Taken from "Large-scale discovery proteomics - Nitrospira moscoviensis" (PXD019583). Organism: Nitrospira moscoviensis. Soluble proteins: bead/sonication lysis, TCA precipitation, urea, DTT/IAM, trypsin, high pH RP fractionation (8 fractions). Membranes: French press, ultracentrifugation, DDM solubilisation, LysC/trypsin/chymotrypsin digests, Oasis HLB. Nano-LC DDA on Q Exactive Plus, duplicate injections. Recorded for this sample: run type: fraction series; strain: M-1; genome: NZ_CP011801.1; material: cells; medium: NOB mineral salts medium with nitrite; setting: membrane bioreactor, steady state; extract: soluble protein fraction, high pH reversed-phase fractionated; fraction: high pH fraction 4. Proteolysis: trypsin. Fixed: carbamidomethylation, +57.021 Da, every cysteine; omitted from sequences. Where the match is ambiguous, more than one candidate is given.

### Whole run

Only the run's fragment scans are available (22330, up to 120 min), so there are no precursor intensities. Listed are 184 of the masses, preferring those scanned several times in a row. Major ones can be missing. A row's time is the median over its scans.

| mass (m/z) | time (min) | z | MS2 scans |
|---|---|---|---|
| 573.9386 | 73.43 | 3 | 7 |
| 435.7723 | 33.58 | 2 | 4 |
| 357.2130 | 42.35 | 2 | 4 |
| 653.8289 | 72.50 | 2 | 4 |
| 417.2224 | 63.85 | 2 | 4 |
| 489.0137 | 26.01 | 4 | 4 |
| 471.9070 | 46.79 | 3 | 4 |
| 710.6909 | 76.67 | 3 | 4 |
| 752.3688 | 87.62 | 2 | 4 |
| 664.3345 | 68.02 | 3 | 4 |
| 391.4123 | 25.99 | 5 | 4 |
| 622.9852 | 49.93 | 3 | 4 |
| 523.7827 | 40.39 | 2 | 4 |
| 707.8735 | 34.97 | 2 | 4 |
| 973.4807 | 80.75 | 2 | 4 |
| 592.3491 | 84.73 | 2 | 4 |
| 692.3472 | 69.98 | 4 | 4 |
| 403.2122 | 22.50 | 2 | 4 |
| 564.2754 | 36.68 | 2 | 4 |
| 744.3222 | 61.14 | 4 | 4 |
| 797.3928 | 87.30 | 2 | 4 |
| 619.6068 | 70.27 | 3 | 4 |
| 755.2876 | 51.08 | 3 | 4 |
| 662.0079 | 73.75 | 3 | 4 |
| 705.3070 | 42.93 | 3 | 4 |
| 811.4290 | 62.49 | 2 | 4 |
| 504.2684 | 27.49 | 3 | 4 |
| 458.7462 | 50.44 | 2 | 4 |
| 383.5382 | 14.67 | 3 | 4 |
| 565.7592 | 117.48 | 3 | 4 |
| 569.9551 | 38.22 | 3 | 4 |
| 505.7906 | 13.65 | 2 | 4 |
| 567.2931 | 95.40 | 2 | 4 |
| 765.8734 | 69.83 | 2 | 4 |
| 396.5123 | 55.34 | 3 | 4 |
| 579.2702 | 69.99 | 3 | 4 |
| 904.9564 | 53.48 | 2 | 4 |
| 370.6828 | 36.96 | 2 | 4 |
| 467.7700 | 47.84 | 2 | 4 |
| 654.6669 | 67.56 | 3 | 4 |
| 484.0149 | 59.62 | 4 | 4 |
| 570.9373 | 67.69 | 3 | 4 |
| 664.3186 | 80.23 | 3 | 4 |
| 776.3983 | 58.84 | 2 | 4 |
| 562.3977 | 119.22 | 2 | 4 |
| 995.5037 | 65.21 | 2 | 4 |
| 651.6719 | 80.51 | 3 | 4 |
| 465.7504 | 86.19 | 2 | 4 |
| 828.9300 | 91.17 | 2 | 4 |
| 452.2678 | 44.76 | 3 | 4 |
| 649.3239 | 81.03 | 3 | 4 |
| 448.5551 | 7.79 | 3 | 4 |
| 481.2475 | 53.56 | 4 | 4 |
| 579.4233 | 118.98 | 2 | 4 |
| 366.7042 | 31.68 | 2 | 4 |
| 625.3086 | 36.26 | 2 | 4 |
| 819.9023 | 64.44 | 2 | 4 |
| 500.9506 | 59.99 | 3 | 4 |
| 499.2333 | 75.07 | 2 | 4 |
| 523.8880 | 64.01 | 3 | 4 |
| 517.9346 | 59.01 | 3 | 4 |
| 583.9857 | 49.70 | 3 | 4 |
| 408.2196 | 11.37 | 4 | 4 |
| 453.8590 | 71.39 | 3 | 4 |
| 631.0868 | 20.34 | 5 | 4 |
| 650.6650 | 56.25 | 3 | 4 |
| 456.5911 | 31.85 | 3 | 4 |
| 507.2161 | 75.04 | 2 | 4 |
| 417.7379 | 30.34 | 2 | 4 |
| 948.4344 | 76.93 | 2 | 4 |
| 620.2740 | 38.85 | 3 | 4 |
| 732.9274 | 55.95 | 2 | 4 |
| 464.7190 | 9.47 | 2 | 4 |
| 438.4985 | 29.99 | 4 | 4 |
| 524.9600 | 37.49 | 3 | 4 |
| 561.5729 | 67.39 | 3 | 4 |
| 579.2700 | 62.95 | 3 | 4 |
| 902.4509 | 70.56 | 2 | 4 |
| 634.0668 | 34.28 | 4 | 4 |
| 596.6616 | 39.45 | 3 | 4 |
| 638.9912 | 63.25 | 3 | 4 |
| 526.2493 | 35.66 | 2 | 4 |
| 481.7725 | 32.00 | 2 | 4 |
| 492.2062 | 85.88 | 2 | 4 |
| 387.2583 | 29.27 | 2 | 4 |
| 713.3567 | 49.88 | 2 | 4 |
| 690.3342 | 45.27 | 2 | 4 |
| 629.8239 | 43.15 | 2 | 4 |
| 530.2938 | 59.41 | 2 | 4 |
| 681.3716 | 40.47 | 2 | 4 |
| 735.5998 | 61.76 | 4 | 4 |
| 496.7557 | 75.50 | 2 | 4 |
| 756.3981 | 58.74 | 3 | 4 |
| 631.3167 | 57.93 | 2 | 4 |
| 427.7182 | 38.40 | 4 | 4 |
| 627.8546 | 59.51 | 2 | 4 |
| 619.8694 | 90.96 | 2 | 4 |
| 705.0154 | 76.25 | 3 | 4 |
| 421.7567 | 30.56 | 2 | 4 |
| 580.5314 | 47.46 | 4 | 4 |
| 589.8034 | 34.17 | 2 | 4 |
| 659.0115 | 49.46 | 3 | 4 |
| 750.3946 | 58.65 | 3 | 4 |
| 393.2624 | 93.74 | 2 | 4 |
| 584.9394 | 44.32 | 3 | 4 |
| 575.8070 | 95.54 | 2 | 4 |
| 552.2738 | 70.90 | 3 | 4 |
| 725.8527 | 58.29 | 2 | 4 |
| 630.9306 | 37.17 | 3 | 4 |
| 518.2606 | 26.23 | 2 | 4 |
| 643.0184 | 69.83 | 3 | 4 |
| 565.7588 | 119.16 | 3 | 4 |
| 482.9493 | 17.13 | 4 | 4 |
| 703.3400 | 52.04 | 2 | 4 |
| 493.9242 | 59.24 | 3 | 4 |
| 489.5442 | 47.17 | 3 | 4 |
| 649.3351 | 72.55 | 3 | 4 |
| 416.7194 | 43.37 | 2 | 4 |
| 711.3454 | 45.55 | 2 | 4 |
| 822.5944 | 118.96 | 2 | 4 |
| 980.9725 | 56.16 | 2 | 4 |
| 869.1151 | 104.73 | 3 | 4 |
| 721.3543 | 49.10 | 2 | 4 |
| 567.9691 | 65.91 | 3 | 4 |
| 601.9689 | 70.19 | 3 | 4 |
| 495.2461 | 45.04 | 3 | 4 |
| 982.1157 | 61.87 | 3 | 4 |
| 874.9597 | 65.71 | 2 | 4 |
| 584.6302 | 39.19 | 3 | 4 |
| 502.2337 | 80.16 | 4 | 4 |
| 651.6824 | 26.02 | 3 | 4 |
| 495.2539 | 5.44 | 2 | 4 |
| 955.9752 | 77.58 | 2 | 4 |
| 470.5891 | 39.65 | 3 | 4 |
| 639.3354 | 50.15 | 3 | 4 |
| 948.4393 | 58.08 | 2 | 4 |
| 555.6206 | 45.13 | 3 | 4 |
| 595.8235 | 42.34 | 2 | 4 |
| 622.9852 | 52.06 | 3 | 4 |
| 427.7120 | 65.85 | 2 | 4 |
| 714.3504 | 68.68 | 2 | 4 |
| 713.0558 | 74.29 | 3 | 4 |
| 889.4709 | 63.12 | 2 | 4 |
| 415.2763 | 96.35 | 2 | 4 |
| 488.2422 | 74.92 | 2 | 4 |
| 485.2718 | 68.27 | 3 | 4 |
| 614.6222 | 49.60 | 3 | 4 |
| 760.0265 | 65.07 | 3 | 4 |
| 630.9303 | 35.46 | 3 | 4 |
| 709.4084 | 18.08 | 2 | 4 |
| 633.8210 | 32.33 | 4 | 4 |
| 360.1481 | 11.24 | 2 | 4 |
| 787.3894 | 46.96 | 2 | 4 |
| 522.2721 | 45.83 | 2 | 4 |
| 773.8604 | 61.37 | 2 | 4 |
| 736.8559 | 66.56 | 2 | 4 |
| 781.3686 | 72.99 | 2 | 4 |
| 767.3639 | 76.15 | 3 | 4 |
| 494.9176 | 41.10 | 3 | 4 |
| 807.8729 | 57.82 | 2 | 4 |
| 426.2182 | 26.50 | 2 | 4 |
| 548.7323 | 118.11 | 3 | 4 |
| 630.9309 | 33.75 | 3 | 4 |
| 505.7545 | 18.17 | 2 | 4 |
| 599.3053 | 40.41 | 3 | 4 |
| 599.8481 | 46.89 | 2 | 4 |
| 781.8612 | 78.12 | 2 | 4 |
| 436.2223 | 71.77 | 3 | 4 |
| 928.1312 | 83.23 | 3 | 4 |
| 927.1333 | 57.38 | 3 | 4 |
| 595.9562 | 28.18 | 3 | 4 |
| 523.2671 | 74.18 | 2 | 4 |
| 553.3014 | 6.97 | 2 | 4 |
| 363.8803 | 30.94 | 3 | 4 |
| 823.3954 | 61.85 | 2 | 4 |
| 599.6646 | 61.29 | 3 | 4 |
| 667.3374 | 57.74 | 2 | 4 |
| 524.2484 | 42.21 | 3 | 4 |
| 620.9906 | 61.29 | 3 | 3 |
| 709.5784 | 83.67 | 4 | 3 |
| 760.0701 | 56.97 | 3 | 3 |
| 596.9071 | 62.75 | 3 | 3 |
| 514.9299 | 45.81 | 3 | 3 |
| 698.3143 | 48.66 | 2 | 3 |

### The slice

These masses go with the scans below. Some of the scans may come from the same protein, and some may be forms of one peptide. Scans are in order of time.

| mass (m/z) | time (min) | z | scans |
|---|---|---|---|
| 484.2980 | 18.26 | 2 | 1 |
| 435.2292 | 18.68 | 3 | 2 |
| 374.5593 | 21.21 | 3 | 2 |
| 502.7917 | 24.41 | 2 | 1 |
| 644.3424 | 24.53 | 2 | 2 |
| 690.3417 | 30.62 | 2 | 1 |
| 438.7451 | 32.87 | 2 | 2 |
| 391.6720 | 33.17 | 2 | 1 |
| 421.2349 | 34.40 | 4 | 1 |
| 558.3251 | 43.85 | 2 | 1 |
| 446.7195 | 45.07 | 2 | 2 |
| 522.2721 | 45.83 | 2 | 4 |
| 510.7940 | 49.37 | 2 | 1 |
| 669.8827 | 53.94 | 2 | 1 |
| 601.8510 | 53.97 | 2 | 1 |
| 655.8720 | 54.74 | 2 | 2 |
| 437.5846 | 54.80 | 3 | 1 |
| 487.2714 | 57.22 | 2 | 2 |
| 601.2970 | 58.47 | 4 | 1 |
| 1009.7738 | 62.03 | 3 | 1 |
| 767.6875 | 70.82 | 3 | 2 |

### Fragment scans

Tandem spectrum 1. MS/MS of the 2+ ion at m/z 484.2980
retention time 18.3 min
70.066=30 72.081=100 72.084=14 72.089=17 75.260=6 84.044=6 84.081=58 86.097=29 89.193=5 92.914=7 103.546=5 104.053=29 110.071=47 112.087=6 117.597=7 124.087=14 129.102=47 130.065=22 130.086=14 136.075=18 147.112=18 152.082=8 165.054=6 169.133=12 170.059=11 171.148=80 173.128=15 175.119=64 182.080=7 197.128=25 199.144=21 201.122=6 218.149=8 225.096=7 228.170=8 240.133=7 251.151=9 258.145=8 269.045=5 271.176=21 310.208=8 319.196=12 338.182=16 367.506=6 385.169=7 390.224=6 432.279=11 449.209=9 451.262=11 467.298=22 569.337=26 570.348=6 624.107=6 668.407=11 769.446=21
Peptide call: VVTVHLTAK (confidence 99%)
Peak assignments: 72.081 imm. V | 84.081 imm. K-NH3 | 86.097 imm. L/I | 110.071 imm. H | 129.102 y1-H2O | 130.086 y1-NH3 | 147.112 y1 | 171.148 a2 | 199.144 b2 | 201.122 y2-NH3 | 218.149 y2 | 251.151 internal-HL | 319.196 y3 | 338.182 internal-TVH | 432.279 y4 | 451.262 internal-TVHL | 569.337 y5 | 668.407 y6 | 769.446 y7

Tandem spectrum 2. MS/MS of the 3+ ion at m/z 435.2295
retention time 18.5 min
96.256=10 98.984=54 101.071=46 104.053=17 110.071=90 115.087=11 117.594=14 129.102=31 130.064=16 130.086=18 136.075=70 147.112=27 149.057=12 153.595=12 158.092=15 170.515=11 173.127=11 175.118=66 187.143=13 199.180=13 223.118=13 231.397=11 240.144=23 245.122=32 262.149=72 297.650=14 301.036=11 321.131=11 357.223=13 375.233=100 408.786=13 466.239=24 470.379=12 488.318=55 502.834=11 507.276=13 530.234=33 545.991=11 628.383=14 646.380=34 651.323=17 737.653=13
Peptide call: M[+15.9949]RPEQGTLISR (confidence 99%)
Peak assignments: 101.071 imm. Q | 104.053 imm. M | 158.092 y1-NH3 | 175.118 y1 | 240.144 b2-CH4SO | 245.122 y2-NH3 | 262.149 y2 | 357.223 y3-H2O | 375.233 y3 | 466.239 b4-CH4SO | 488.318 y4 | 530.234 b4 | 628.383 y6-H2O | 646.380 y6

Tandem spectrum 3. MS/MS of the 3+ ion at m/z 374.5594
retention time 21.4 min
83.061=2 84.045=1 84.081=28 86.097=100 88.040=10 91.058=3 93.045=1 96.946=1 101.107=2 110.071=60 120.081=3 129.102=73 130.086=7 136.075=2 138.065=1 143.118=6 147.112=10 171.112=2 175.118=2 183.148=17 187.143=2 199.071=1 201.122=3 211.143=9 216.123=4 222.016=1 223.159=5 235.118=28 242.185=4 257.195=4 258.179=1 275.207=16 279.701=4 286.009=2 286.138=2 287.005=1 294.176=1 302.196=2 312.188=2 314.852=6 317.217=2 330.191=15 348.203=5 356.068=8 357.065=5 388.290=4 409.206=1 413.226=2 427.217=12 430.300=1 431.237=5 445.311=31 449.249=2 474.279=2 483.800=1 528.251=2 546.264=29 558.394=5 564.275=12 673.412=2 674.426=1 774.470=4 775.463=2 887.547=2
Peptide call: HPLTDIGLKK (confidence 99%)
Peak assignments: 84.081 imm. K-NH3 | 86.097 imm. L/I | 88.040 imm. D | 101.107 imm. K | 110.071 imm. H | 129.102 y1-H2O | 130.086 y1-NH3 | 143.118 internal-IG-CO | 147.112 y1 | 171.112 internal-IG | 183.148 internal-PL-CO | 211.143 internal-PL | 216.123 b4-H2O(2+) | 223.159 y4(2+) | 235.118 b2 | 242.185 internal-LK | 257.195 y2-H2O | 258.179 y2-NH3 | 275.207 y2 | 279.701 y5(2+) | 286.138 internal-DIG | 312.188 internal-PLT | 330.191 b3-H2O | 348.203 b3 | 388.290 y3 | 427.217 internal-PLTD | 431.237 b4-H2O | 445.311 y4 | 449.249 b4 | 483.800 y9-H2O(2+) | 546.264 b5-H2O | 558.394 y5 | 564.275 b5 | 774.470 y7 | 887.547 y8

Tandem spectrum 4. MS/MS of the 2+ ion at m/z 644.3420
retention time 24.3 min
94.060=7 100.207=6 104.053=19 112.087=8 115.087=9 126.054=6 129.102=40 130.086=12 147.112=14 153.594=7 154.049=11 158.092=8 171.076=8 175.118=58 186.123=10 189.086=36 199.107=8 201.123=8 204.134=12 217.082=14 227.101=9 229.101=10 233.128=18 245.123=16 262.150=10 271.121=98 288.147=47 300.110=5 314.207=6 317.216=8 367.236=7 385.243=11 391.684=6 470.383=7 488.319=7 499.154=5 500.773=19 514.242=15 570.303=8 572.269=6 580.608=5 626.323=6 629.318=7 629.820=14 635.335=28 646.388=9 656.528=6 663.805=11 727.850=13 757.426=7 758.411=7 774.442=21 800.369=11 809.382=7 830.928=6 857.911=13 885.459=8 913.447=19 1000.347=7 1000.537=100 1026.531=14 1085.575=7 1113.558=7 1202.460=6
Relative to scan 2, the neutral mass is about 16.00 Da lighter. The peaks in common include that scan's y1, y2, y4 and y6. Shifted by that mass: that scan's b4 to 514.242.
Peptide call: MRPEQGTLISR (confidence 99%)
Peak assignments: 104.053 imm. M | 112.087 imm. R-NH3 | 158.092 y1-NH3 | 175.118 y1 | 199.107 internal-PE-CO | 201.123 internal-IS | 227.101 internal-PE | 245.123 y2-NH3 | 262.150 y2 | 271.121 b2-NH3 | 288.147 b2 | 314.207 internal-LIS | 385.243 internal-GTLI | 391.684 b7-H2O(2+) | 488.319 y4 | 500.773 y9(2+) | 514.242 b4 | 570.303 y10-NH3(2+) | 635.335 p-H2O(2+) | 646.388 y6 | 774.442 y7 | 800.369 b7 | 885.459 a8 | 913.447 b8 | 1000.537 y9 | 1026.531 b9 | 1085.575 a10 | 1113.558 b10

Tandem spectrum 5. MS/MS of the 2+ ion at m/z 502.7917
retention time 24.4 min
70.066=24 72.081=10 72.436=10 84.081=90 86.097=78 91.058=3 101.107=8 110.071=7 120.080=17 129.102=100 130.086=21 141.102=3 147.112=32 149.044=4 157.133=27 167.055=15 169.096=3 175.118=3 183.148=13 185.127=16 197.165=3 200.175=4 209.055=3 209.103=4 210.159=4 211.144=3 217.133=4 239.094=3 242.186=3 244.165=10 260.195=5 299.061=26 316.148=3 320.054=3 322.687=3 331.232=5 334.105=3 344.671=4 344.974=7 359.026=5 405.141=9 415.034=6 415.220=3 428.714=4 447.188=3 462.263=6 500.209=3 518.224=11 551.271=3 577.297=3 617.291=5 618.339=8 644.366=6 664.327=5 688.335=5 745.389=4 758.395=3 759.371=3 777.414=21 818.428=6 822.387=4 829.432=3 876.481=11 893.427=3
Peptide call: KVLSDMAIK (confidence 99%)
Peak assignments: 72.081 imm. V | 84.081 imm. K-NH3 | 86.097 imm. L/I | 101.107 a1 | 129.102 y1-H2O | 130.086 y1-NH3 | 147.112 y1 | 200.175 a2 | 210.159 b2-H2O | 211.144 b2-NH3 | 242.186 y2-H2O | 260.195 y2 | 316.148 internal-LSD | 331.232 y3 | 334.105 internal-SDM | 405.141 internal-SDMA | 447.188 internal-LSDM | 577.297 y5 | 664.327 y6 | 745.389 b7 | 777.414 y7 | 876.481 y8

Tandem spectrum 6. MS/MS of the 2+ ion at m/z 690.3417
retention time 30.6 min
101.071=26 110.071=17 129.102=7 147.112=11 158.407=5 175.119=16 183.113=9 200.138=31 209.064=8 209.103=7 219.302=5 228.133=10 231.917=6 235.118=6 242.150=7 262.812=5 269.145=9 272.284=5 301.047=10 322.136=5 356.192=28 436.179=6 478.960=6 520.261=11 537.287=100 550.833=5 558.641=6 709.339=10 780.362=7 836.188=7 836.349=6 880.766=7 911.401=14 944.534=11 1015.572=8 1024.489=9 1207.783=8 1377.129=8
Peptide call: NLQLMAGDPHQR (confidence 99%)
Peak assignments: 101.071 imm. Q | 110.071 imm. H | 175.119 y1 | 200.138 a2 | 228.133 b2 | 235.118 internal-PH | 242.150 internal-LQ | 356.192 b3 | 520.261 y4-NH3 | 537.287 y4 | 709.339 y6 | 780.362 y7 | 911.401 y8 | 1024.489 y9

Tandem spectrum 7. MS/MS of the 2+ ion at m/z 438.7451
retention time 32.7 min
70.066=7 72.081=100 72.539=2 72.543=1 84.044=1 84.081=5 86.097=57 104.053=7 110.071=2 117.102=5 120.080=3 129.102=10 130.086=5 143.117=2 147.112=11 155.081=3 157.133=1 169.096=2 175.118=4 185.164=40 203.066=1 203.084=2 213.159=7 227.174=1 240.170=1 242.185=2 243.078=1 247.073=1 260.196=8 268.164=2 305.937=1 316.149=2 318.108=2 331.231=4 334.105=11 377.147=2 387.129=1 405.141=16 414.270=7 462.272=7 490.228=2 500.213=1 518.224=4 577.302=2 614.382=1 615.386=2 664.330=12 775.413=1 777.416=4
Relative to scan 5, the neutral mass is about 128.09 Da lighter. Recurring here: scan 5's y1, y2, y3, y5, y6 and y7.
Peptide call: VLSDMAIK (confidence 99%)
Peak assignments: 72.081 imm. V | 84.081 imm. K-NH3 | 86.097 imm. L/I | 104.053 imm. M | 129.102 y1-H2O | 130.086 y1-NH3 | 147.112 y1 | 185.164 a2 | 203.066 internal-SD | 203.084 internal-MA | 213.159 b2 | 242.185 y2-H2O | 247.073 internal-DM | 260.196 y2 | 316.149 internal-LSD | 318.108 internal-DMA | 331.231 y3 | 334.105 internal-SDM | 405.141 internal-SDMA | 462.272 y4 | 577.302 y5 | 664.330 y6 | 777.416 y7

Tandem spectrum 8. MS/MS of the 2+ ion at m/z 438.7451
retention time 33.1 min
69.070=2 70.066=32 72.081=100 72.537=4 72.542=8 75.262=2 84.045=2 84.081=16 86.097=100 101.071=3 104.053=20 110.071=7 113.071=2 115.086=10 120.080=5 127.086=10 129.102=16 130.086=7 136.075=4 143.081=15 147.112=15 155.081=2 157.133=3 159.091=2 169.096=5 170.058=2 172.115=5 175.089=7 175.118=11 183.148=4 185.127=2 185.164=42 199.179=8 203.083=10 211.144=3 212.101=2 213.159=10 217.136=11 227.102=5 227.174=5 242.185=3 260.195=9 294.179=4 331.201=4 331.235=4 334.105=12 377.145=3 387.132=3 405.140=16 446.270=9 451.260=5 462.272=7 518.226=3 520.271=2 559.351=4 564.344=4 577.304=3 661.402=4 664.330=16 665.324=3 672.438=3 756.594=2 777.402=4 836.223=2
Same precursor as scan 7 and at about the same time. Shared peaks include that scan's b2, y1, y2, y3, y4, y5 and y6.
Peptide call: VLSDMAIK (confidence 99%)
Peak assignments: 72.081 imm. V | 84.081 imm. K-NH3 | 86.097 imm. L/I | 104.053 imm. M | 129.102 y1-H2O | 130.086 y1-NH3 | 147.112 y1 | 157.133 internal-AI-CO | 175.089 internal-MA-CO | 185.127 internal-AI | 185.164 a2 | 203.083 internal-MA | 213.159 b2 | 242.185 y2-H2O | 260.195 y2 | 331.235 y3 | 334.105 internal-SDM | 405.140 internal-SDMA | 462.272 y4 | 577.304 y5 | 664.330 y6

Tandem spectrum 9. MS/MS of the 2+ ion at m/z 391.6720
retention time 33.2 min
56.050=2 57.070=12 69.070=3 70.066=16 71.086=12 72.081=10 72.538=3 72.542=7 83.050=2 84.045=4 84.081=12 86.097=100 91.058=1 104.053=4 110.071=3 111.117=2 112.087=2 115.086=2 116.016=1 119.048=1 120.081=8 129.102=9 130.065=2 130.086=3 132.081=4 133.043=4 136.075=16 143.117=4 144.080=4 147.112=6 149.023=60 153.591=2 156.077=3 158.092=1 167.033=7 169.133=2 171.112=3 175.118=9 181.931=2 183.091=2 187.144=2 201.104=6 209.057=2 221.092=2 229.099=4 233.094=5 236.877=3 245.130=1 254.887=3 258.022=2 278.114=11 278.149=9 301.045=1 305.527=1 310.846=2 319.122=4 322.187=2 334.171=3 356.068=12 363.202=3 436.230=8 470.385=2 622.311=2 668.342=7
Peptide call: unidentified

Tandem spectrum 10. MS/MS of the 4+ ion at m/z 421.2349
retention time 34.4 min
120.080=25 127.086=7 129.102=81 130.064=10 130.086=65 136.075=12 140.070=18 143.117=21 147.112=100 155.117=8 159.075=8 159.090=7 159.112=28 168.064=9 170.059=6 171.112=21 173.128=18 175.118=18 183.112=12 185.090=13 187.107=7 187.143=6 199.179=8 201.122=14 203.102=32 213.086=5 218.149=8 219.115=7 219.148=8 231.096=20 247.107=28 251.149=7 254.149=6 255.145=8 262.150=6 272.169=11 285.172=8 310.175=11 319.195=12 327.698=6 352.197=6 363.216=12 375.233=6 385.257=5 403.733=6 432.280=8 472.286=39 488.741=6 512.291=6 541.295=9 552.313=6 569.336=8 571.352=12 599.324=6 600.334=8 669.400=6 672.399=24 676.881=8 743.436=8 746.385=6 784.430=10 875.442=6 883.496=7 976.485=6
Against scan 1, the neutral mass is about 714.33 Da heavier. Shared peaks include scan 1's y1, y2, y3, y4 and y5.
Peptide call: TEVDNRVVTVHLTAK (confidence 99%)
Peak assignments: 129.102 y1-H2O | 130.086 y1-NH3 | 147.112 y1 | 201.122 y2-NH3 | 203.102 a2 | 213.086 b2-H2O | 218.149 y2 | 231.096 b2 | 285.172 y5(2+) | 319.195 y3 | 352.197 internal-HLT | 375.233 y10(3+) | 432.280 y4 | 552.313 y5-NH3 | 569.336 y5 | 676.881 y12(2+)

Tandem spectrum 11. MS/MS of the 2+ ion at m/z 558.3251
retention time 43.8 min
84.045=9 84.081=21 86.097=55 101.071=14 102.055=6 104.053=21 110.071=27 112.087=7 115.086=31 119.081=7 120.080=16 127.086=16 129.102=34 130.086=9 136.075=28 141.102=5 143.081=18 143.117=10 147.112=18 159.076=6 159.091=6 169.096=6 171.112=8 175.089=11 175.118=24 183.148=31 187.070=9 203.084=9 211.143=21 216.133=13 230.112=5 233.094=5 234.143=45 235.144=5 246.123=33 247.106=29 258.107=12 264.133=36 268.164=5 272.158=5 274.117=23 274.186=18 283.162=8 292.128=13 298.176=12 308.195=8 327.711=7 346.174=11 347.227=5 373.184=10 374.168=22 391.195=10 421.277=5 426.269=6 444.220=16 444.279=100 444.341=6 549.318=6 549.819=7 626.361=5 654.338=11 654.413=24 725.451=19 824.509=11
Peptide call: QYVAPLPISK (confidence 99%)
Peak assignments: 84.045 imm. Q-NH3 | 84.081 imm. K-NH3 | 86.097 imm. L/I | 101.071 a1 | 129.102 y1-H2O | 130.086 y1-NH3 | 136.075 imm. Y | 141.102 internal-AP-CO | 143.117 internal-VA-CO | 147.112 y1 | 169.096 internal-AP | 171.112 internal-VA | 183.148 internal-PL-CO | 211.143 internal-PL | 216.133 y2-H2O | 234.143 y2 | 264.133 a2 | 268.164 internal-VAP | 274.117 b2-H2O | 292.128 b2 | 298.176 internal-PIS | 308.195 internal-PLP | 327.711 y6(2+) | 347.227 y3 | 373.184 b3-H2O | 374.168 b3-NH3 | 391.195 b3 | 421.277 internal-PLPI | 426.269 y4-H2O | 444.220 b4-H2O | 444.279 y4 | 549.318 p-H2O(2+) | 549.819 p-H2O(2+) iso1 | 654.413 y6 | 725.451 y7

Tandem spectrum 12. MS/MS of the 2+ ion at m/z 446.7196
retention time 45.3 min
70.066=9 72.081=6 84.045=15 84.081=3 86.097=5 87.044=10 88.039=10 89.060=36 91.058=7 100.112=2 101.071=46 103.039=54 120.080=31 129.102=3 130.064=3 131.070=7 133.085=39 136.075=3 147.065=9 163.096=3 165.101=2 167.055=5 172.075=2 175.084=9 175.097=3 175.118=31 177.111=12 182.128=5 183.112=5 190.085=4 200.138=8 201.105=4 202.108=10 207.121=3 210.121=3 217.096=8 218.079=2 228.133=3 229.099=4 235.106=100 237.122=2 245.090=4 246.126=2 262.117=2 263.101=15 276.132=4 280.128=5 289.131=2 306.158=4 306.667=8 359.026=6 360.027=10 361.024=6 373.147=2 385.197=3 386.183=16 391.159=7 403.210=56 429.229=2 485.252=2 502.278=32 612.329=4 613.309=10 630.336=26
Peptide call: DFQVPMR (confidence 99%)
Peak assignments: 70.066 imm. P | 72.081 imm. V | 84.045 imm. Q-NH3 | 88.039 a1 | 101.071 imm. Q | 120.080 imm. F | 175.118 y1 | 200.138 internal-QV-CO | 201.105 internal-PM-CO | 228.133 internal-QV | 229.099 internal-PM | 235.106 a2 | 245.090 b2-H2O | 263.101 b2 | 276.132 internal-FQ | 289.131 y2-NH3 | 306.158 y2 | 373.147 b3-H2O | 385.197 y3-H2O | 386.183 y3-NH3 | 391.159 b3 | 403.210 y3 | 485.252 y4-NH3 | 502.278 y4 | 613.309 y5-NH3 | 630.336 y5

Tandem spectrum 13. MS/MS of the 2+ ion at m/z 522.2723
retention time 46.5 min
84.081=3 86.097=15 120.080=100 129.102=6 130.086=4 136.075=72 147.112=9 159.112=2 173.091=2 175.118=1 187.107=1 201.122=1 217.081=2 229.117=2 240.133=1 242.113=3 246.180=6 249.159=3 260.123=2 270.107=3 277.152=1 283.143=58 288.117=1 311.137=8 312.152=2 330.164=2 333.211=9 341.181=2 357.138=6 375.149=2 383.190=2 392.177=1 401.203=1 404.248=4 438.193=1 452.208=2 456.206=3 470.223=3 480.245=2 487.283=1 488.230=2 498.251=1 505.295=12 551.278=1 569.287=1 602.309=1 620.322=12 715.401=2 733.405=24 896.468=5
Peptide call: FYLDTASVK (confidence 99%)
Peak assignments: 84.081 imm. K-NH3 | 86.097 imm. L/I | 120.080 imm. F | 129.102 y1-H2O | 130.086 y1-NH3 | 136.075 imm. Y | 147.112 y1 | 159.112 internal-SV-CO | 173.091 internal-TA | 187.107 internal-SV | 201.122 internal-LD-CO | 217.081 internal-DT | 229.117 internal-LD | 242.113 internal-TAS-H2O | 246.180 y2 | 249.159 internal-YL-CO | 260.123 internal-TAS | 270.107 internal-DTA-H2O | 277.152 internal-YL | 283.143 a2 | 288.117 internal-DTA | 311.137 b2 | 312.152 internal-LDT-H2O | 330.164 internal-LDT | 333.211 y3 | 375.149 internal-DTAS | 392.177 internal-YLD | 401.203 internal-LDTA | 404.248 y4 | 487.283 y5-H2O | 505.295 y5 | 602.309 y6-H2O | 620.322 y6 | 715.401 y7-H2O | 733.405 y7 | 896.468 y8

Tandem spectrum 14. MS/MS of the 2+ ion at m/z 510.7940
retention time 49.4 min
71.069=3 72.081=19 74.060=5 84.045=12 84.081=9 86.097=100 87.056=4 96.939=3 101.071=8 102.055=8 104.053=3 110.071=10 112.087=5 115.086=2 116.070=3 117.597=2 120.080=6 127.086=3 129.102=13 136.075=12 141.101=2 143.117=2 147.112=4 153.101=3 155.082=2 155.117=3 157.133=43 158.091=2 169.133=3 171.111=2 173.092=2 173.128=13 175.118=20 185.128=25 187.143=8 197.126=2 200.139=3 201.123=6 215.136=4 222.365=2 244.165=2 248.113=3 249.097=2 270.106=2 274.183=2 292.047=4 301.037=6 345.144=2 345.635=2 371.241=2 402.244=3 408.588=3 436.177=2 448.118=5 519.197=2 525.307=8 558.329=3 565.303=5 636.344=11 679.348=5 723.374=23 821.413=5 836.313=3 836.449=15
Peptide call: AILSAYNLR (confidence 99%)
Peak assignments: 86.097 imm. L/I | 87.056 imm. N | 112.087 imm. R-NH3 | 136.075 imm. Y | 157.133 a2 | 158.091 y1-NH3 | 173.128 internal-LS-CO | 175.118 y1 | 185.128 b2 | 201.123 internal-LS | 402.244 y3 | 436.177 internal-SAYN | 565.303 y4 | 636.344 y5 | 723.374 y6

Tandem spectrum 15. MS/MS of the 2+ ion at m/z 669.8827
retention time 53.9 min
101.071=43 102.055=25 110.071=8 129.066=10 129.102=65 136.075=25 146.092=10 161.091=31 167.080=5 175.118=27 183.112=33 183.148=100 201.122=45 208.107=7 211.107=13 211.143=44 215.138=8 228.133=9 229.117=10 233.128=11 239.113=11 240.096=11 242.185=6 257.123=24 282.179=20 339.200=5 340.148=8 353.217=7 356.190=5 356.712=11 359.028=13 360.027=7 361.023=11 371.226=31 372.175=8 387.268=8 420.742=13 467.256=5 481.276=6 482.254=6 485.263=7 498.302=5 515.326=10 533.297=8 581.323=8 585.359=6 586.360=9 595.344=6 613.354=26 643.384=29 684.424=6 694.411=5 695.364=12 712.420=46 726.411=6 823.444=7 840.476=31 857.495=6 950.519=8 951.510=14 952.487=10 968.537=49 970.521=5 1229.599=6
Peptide call: KLEELVQQPIAA (confidence 99%)
Peak assignments: 101.071 imm. Q | 102.055 imm. E | 161.091 y2 | 242.185 b2 | 282.179 internal-PIA | 339.200 internal-QPI | 353.217 b3-H2O | 356.190 internal-VQQ | 356.712 b6(2+) | 371.226 b3 | 372.175 internal-LEE | 420.742 b7(2+) | 467.256 internal-QQPI | 482.254 b4-H2O | 533.297 b9(2+) | 581.323 b10-NH3(2+) | 585.359 a5 | 595.344 b5-H2O | 613.354 b5 | 684.424 a6 | 694.411 b6-H2O | 712.420 b6 | 726.411 y7 | 823.444 b7-NH3 | 840.476 b7 | 950.519 b8-H2O | 951.510 b8-NH3 | 968.537 b8
Looks chimeric with: EVELKNPYENM[+15.9949]GAQLVR [z=3] - 175.118 y1 | 229.117 b2 | 387.268 y3 | 515.326 y4 | 586.360 y5 | 643.384 y6

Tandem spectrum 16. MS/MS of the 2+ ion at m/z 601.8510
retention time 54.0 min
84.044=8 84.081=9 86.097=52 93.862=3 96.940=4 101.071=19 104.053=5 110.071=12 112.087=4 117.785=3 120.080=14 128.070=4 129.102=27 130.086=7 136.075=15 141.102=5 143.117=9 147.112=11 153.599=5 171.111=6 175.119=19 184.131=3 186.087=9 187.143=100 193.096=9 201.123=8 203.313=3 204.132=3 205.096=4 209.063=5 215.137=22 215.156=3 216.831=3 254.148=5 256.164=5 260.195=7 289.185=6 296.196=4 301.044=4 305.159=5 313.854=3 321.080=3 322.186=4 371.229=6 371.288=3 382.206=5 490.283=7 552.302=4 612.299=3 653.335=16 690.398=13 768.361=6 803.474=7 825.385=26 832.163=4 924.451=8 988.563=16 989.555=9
Peptide call: TLGQLTVTELK (confidence 99%)
Peak assignments: 84.044 imm. E-H2O | 84.081 imm. K-NH3 | 86.097 imm. L/I | 101.071 imm. Q | 129.102 y1-H2O | 130.086 y1-NH3 | 143.117 internal-LG-CO | 147.112 y1 | 171.111 internal-LG | 186.087 internal-GQ | 187.143 a2 | 201.123 internal-TV | 215.137 b2 | 254.148 b3-H2O | 260.195 y2 | 371.229 y3-H2O | 382.206 b4-H2O | 490.283 y4 | 690.398 y6 | 803.474 y7 | 988.563 y9

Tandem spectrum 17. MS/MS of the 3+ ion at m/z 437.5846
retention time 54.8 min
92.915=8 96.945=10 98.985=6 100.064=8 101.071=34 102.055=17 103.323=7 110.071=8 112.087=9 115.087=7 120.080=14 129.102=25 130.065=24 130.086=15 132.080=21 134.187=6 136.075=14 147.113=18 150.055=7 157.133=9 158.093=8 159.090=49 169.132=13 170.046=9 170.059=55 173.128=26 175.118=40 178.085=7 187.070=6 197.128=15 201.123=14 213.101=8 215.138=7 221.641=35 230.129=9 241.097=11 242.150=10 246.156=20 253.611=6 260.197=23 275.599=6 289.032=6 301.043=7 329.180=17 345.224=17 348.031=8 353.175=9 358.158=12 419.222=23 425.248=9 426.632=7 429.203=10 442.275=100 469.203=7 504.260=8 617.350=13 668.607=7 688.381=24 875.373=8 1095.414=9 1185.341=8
Peptide call: SLQLQGEIPVAR (confidence 99%)
Peak assignments: 101.071 imm. Q | 102.055 imm. E | 112.087 imm. R-NH3 | 158.093 y1-NH3 | 173.128 a2 | 175.118 y1 | 201.123 b2 | 221.641 y4(2+) | 246.156 y2 | 329.180 b3 | 345.224 y3 | 425.248 b4-NH3 | 442.275 b4

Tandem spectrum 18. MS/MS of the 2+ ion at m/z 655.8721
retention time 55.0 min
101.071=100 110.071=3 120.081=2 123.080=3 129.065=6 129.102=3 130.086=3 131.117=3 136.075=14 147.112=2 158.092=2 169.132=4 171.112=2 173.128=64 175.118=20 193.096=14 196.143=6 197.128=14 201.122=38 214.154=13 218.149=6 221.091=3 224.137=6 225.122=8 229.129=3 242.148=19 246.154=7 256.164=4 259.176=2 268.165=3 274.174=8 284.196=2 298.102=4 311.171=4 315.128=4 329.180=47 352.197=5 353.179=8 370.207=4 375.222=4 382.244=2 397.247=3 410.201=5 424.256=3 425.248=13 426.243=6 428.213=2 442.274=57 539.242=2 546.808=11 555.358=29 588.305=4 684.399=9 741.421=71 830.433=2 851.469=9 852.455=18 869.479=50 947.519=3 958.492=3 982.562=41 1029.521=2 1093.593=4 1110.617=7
Same neutral mass as scan 17, at another charge and at about the same time. Shared peaks include that scan's b2, b3, y1 and y2.
Peptide call: SLQLQGEIPVAR (confidence 99%)
Peak assignments: 101.071 imm. Q | 158.092 y1-NH3 | 169.132 internal-PV-CO | 171.112 internal-VA | 173.128 a2 | 175.118 y1 | 197.128 internal-PV | 201.122 b2 | 214.154 internal-LQ-CO | 229.129 y2-NH3 | 242.148 internal-LQ | 246.154 y2 | 268.165 internal-PVA | 311.171 b3-H2O | 315.128 internal-QGE | 329.180 b3 | 370.207 internal-QLQ | 424.256 b4-H2O | 425.248 y4-NH3 | 428.213 internal-LQGE | 442.274 y4 | 546.808 y10-H2O(2+) | 555.358 y5 | 684.399 y6 | 741.421 y7 | 982.562 y9 | 1093.593 y10-NH3 | 1110.617 y10

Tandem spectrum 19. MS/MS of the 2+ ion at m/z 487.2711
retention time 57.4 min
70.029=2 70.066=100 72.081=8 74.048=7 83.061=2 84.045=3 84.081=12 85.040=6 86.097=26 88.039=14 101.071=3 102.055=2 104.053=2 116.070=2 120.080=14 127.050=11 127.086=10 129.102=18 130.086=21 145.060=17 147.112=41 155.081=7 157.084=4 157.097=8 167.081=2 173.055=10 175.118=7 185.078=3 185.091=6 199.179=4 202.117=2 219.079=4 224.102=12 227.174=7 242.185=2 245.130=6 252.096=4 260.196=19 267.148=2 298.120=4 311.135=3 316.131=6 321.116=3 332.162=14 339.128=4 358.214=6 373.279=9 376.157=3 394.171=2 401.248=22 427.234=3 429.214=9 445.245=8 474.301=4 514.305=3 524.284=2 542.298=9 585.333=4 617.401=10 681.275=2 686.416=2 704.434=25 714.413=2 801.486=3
Peptide call: DGPSMLLIK (confidence 99%)
Peak assignments: 70.066 imm. P | 84.081 imm. K-NH3 | 86.097 imm. L/I | 88.039 a1 | 104.053 imm. M | 127.086 internal-GP-CO | 129.102 y1-H2O | 130.086 y1-NH3 | 145.060 a2 | 147.112 y1 | 155.081 internal-GP | 157.097 internal-PS-CO | 167.081 internal-PS-H2O | 173.055 b2 | 185.091 internal-PS | 199.179 internal-LL-CO | 219.079 internal-SM | 227.174 internal-LL | 242.185 y2-H2O | 245.130 internal-ML | 252.096 b3-H2O | 260.196 y2 | 298.120 internal-PSM-H2O | 316.131 internal-PSM | 332.162 internal-SML | 339.128 b4-H2O | 358.214 internal-MLL | 373.279 y3 | 401.248 y7(2+) | 429.214 internal-PSML | 445.245 internal-SMLL | 542.298 internal-PSMLL | 617.401 y5 | 704.434 y6 | 801.486 y7

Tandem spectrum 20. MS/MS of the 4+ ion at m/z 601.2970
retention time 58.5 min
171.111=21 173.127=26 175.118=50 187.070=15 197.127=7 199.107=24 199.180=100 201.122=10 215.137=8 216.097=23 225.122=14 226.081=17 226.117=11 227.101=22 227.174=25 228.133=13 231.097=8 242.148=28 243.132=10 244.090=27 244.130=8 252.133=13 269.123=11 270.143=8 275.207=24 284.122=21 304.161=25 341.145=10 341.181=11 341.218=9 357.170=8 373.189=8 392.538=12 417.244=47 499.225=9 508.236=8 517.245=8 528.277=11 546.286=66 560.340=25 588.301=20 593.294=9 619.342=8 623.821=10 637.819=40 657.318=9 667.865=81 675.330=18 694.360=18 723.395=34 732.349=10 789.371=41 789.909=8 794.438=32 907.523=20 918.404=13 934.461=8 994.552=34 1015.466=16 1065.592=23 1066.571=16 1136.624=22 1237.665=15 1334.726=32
Peptide call: LQMVHDLQTHALPEGGEELER (confidence 99%)
Peak assignments: 175.118 y1 | 225.122 b2-NH3 | 226.081 internal-EGG-H2O | 242.148 b2 | 244.090 internal-EGG | 284.122 internal-PEG | 304.161 y2 | 341.145 internal-PEGG | 373.189 b3 | 417.244 y3 | 508.236 y9(2+) | 528.277 y4-H2O | 546.286 y4 | 593.294 b10-H2O(2+) | 637.819 b11(2+) | 657.318 y5-H2O | 675.330 y5 | 694.360 b12(2+) | 732.349 y6 | 789.371 y7 | 918.404 y8 | 1015.466 y9
Looks chimeric with: IINEPTAASLAYGLDKK [z=3] - 227.174 b2 | 275.207 y2 | 341.218 b3 | 560.340 y5 | 723.395 y6 | 794.438 y7 | 907.523 y8 | 994.552 y9 | 1065.592 y10 | 1136.624 y11 | 1334.726 y13

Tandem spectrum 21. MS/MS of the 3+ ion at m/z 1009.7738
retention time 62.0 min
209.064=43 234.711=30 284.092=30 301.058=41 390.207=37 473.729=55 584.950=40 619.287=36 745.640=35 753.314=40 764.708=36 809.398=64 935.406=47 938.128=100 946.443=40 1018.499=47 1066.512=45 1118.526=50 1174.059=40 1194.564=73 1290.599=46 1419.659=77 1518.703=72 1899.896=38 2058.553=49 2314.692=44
Peptide call: unknown

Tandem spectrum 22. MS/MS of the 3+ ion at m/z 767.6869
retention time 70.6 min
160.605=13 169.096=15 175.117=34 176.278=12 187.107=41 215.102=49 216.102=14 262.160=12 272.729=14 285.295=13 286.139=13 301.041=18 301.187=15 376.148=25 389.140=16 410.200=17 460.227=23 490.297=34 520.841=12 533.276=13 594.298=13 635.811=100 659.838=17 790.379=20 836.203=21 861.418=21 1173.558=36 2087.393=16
Peptide call: IDCPDYVPAPPSQAQEAWTR (confidence 90%)
Peak assignments: 175.117 y1 | 376.148 internal-PDY | 389.140 b3 | 410.200 internal-PPSQ | 533.276 y4 | 635.811 y11(2+) | 790.379 y6 | 861.418 y7 | 1173.558 y10

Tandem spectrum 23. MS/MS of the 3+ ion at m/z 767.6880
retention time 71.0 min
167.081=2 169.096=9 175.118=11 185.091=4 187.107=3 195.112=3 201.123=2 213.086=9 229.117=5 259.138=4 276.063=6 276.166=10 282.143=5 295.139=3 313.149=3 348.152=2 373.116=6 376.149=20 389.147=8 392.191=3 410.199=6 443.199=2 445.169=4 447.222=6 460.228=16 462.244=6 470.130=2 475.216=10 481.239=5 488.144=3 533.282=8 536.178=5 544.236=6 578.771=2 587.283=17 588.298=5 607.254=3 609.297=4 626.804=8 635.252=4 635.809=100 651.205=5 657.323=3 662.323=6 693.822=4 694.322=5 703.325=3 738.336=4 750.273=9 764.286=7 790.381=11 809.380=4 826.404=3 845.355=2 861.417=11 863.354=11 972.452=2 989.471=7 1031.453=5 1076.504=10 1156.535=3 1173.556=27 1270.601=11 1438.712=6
The same precursor as scan 22 and at about the same time. Shared peaks include scan 22's b3, y1, y4, y6, y7, y10 and y11(2+).
Peptide call: IDCPDYVPAPPSQAQEAWTR (confidence 99%)
Peak assignments: 167.081 internal-PS-H2O | 169.096 internal-PA | 175.118 y1 | 185.091 internal-PS | 195.112 internal-PP | 201.123 a2 | 213.086 internal-PD | 229.117 b2 | 259.138 y2-NH3 | 276.063 internal-DC | 276.166 y2 | 282.143 internal-PPS | 295.139 internal-PSQ-H2O | 313.149 internal-PSQ | 373.116 internal-DCP | 376.149 internal-PDY | 389.147 b3 | 410.199 internal-PPSQ | 462.244 y3 | 475.216 internal-PDYV | 481.239 internal-PPSQA | 488.144 internal-DCPD | 533.282 y4 | 536.178 internal-CPDY | 578.771 y10-NH3(2+) | 587.283 y10(2+) | 609.297 internal-PPSQAQ | 626.804 y11-H2O(2+) | 635.809 y11(2+) | 662.323 y5 | 764.286 b6 | 790.381 y6 | 845.355 b7-H2O | 861.417 y7 | 863.354 b7 | 972.452 y8-NH3 | 989.471 y8 | 1031.453 b9 | 1076.504 y9 | 1156.535 y10-NH3 | 1173.556 y10 | 1270.601 y11 | 1438.712 y13

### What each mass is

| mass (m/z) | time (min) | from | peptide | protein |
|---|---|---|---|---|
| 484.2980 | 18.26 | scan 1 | VVTVHLTAK | Transcriptional regulator, MarR family (A0A0K2GGW6) |
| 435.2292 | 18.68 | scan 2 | M[+15.9949]RPEQGTLISR | comE |
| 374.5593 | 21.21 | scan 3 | HPLTDIGLKK | tal |
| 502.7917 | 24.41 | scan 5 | KVLSDMAIK | rplT |
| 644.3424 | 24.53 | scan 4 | MRPEQGTLISR | comE |
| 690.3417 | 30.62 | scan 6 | NLQLMAGDPHQR | glnEb |
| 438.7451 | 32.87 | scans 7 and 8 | VLSDMAIK | rplT |
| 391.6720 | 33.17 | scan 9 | unknown | - |
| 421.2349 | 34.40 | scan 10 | TEVDNRVVTVHLTAK | Transcriptional regulator, MarR family (A0A0K2GGW6) |
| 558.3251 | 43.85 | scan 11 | QYVAPLPISK | trpD |
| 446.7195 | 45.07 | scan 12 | DFQVPMR | rpoA |
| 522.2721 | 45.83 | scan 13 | FYLDTASVK | tal |
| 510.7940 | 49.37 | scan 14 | AILSAYNLR | glnEb |
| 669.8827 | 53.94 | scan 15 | KLEELVQQPIAA | trpD |
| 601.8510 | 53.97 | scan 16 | TLGQLTVTELK | glnEb |
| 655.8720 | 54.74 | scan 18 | SLQLQGEIPVAR | Transcriptional regulator, MarR family (A0A0K2GGW6) |
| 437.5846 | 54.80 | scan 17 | SLQLQGEIPVAR | Transcriptional regulator, MarR family (A0A0K2GGW6) |
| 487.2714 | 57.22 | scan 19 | DGPSMLLIK | comE |
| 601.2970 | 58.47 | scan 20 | LQMVHDLQTHALPEGGEELER | glnEb |
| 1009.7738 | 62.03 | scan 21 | unknown | - |
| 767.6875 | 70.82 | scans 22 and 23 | IDCPDYVPAPPSQAQEAWTR | Transcriptional regulator, MarR family (A0A0K2GGW6) |

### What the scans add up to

- Scans 1, 10, 17, 18, 22 and 23: 4 peptides of Transcriptional regulator, MarR family (NITMOv2_3818, A0A0K2GGW6). These scans cover residues 93-107, 147-158 and 194-213 of its 220 residues.
- Scans 2, 4 and 19: 2 peptides of Sulfopyruvate decarboxylase, beta subunit (comE, A0A0K2G7V5). These scans cover residues 1-11 and 157-165 of its 192 residues.
- Scans 3 and 13: 2 peptides of Probable transaldolase (tal, A0A0K2G788). These scans cover residues 3-11 and 195-204 of its 215 residues.
- Scans 5, 7 and 8: 2 peptides of Large ribosomal subunit protein bL20 (rplT, A0A0K2G7B9). These scans cover residues 93-101 of its 122 residues.
- Scans 6, 14, 16 and 20: 4 peptides of (Glutamate-ammonia-ligase) adenylyltransferase, subunit B (glnEb, A0A0K2G9U0). These scans cover residues 41-49, 57-68, 167-177 and 496-516 of its 574 residues.
- Scans 11 and 15: 2 peptides of Anthranilate phosphoribosyltransferase (trpD, A0A0K2G7C8). These scans cover residues 68-77 and 335-346 of its 346 residues.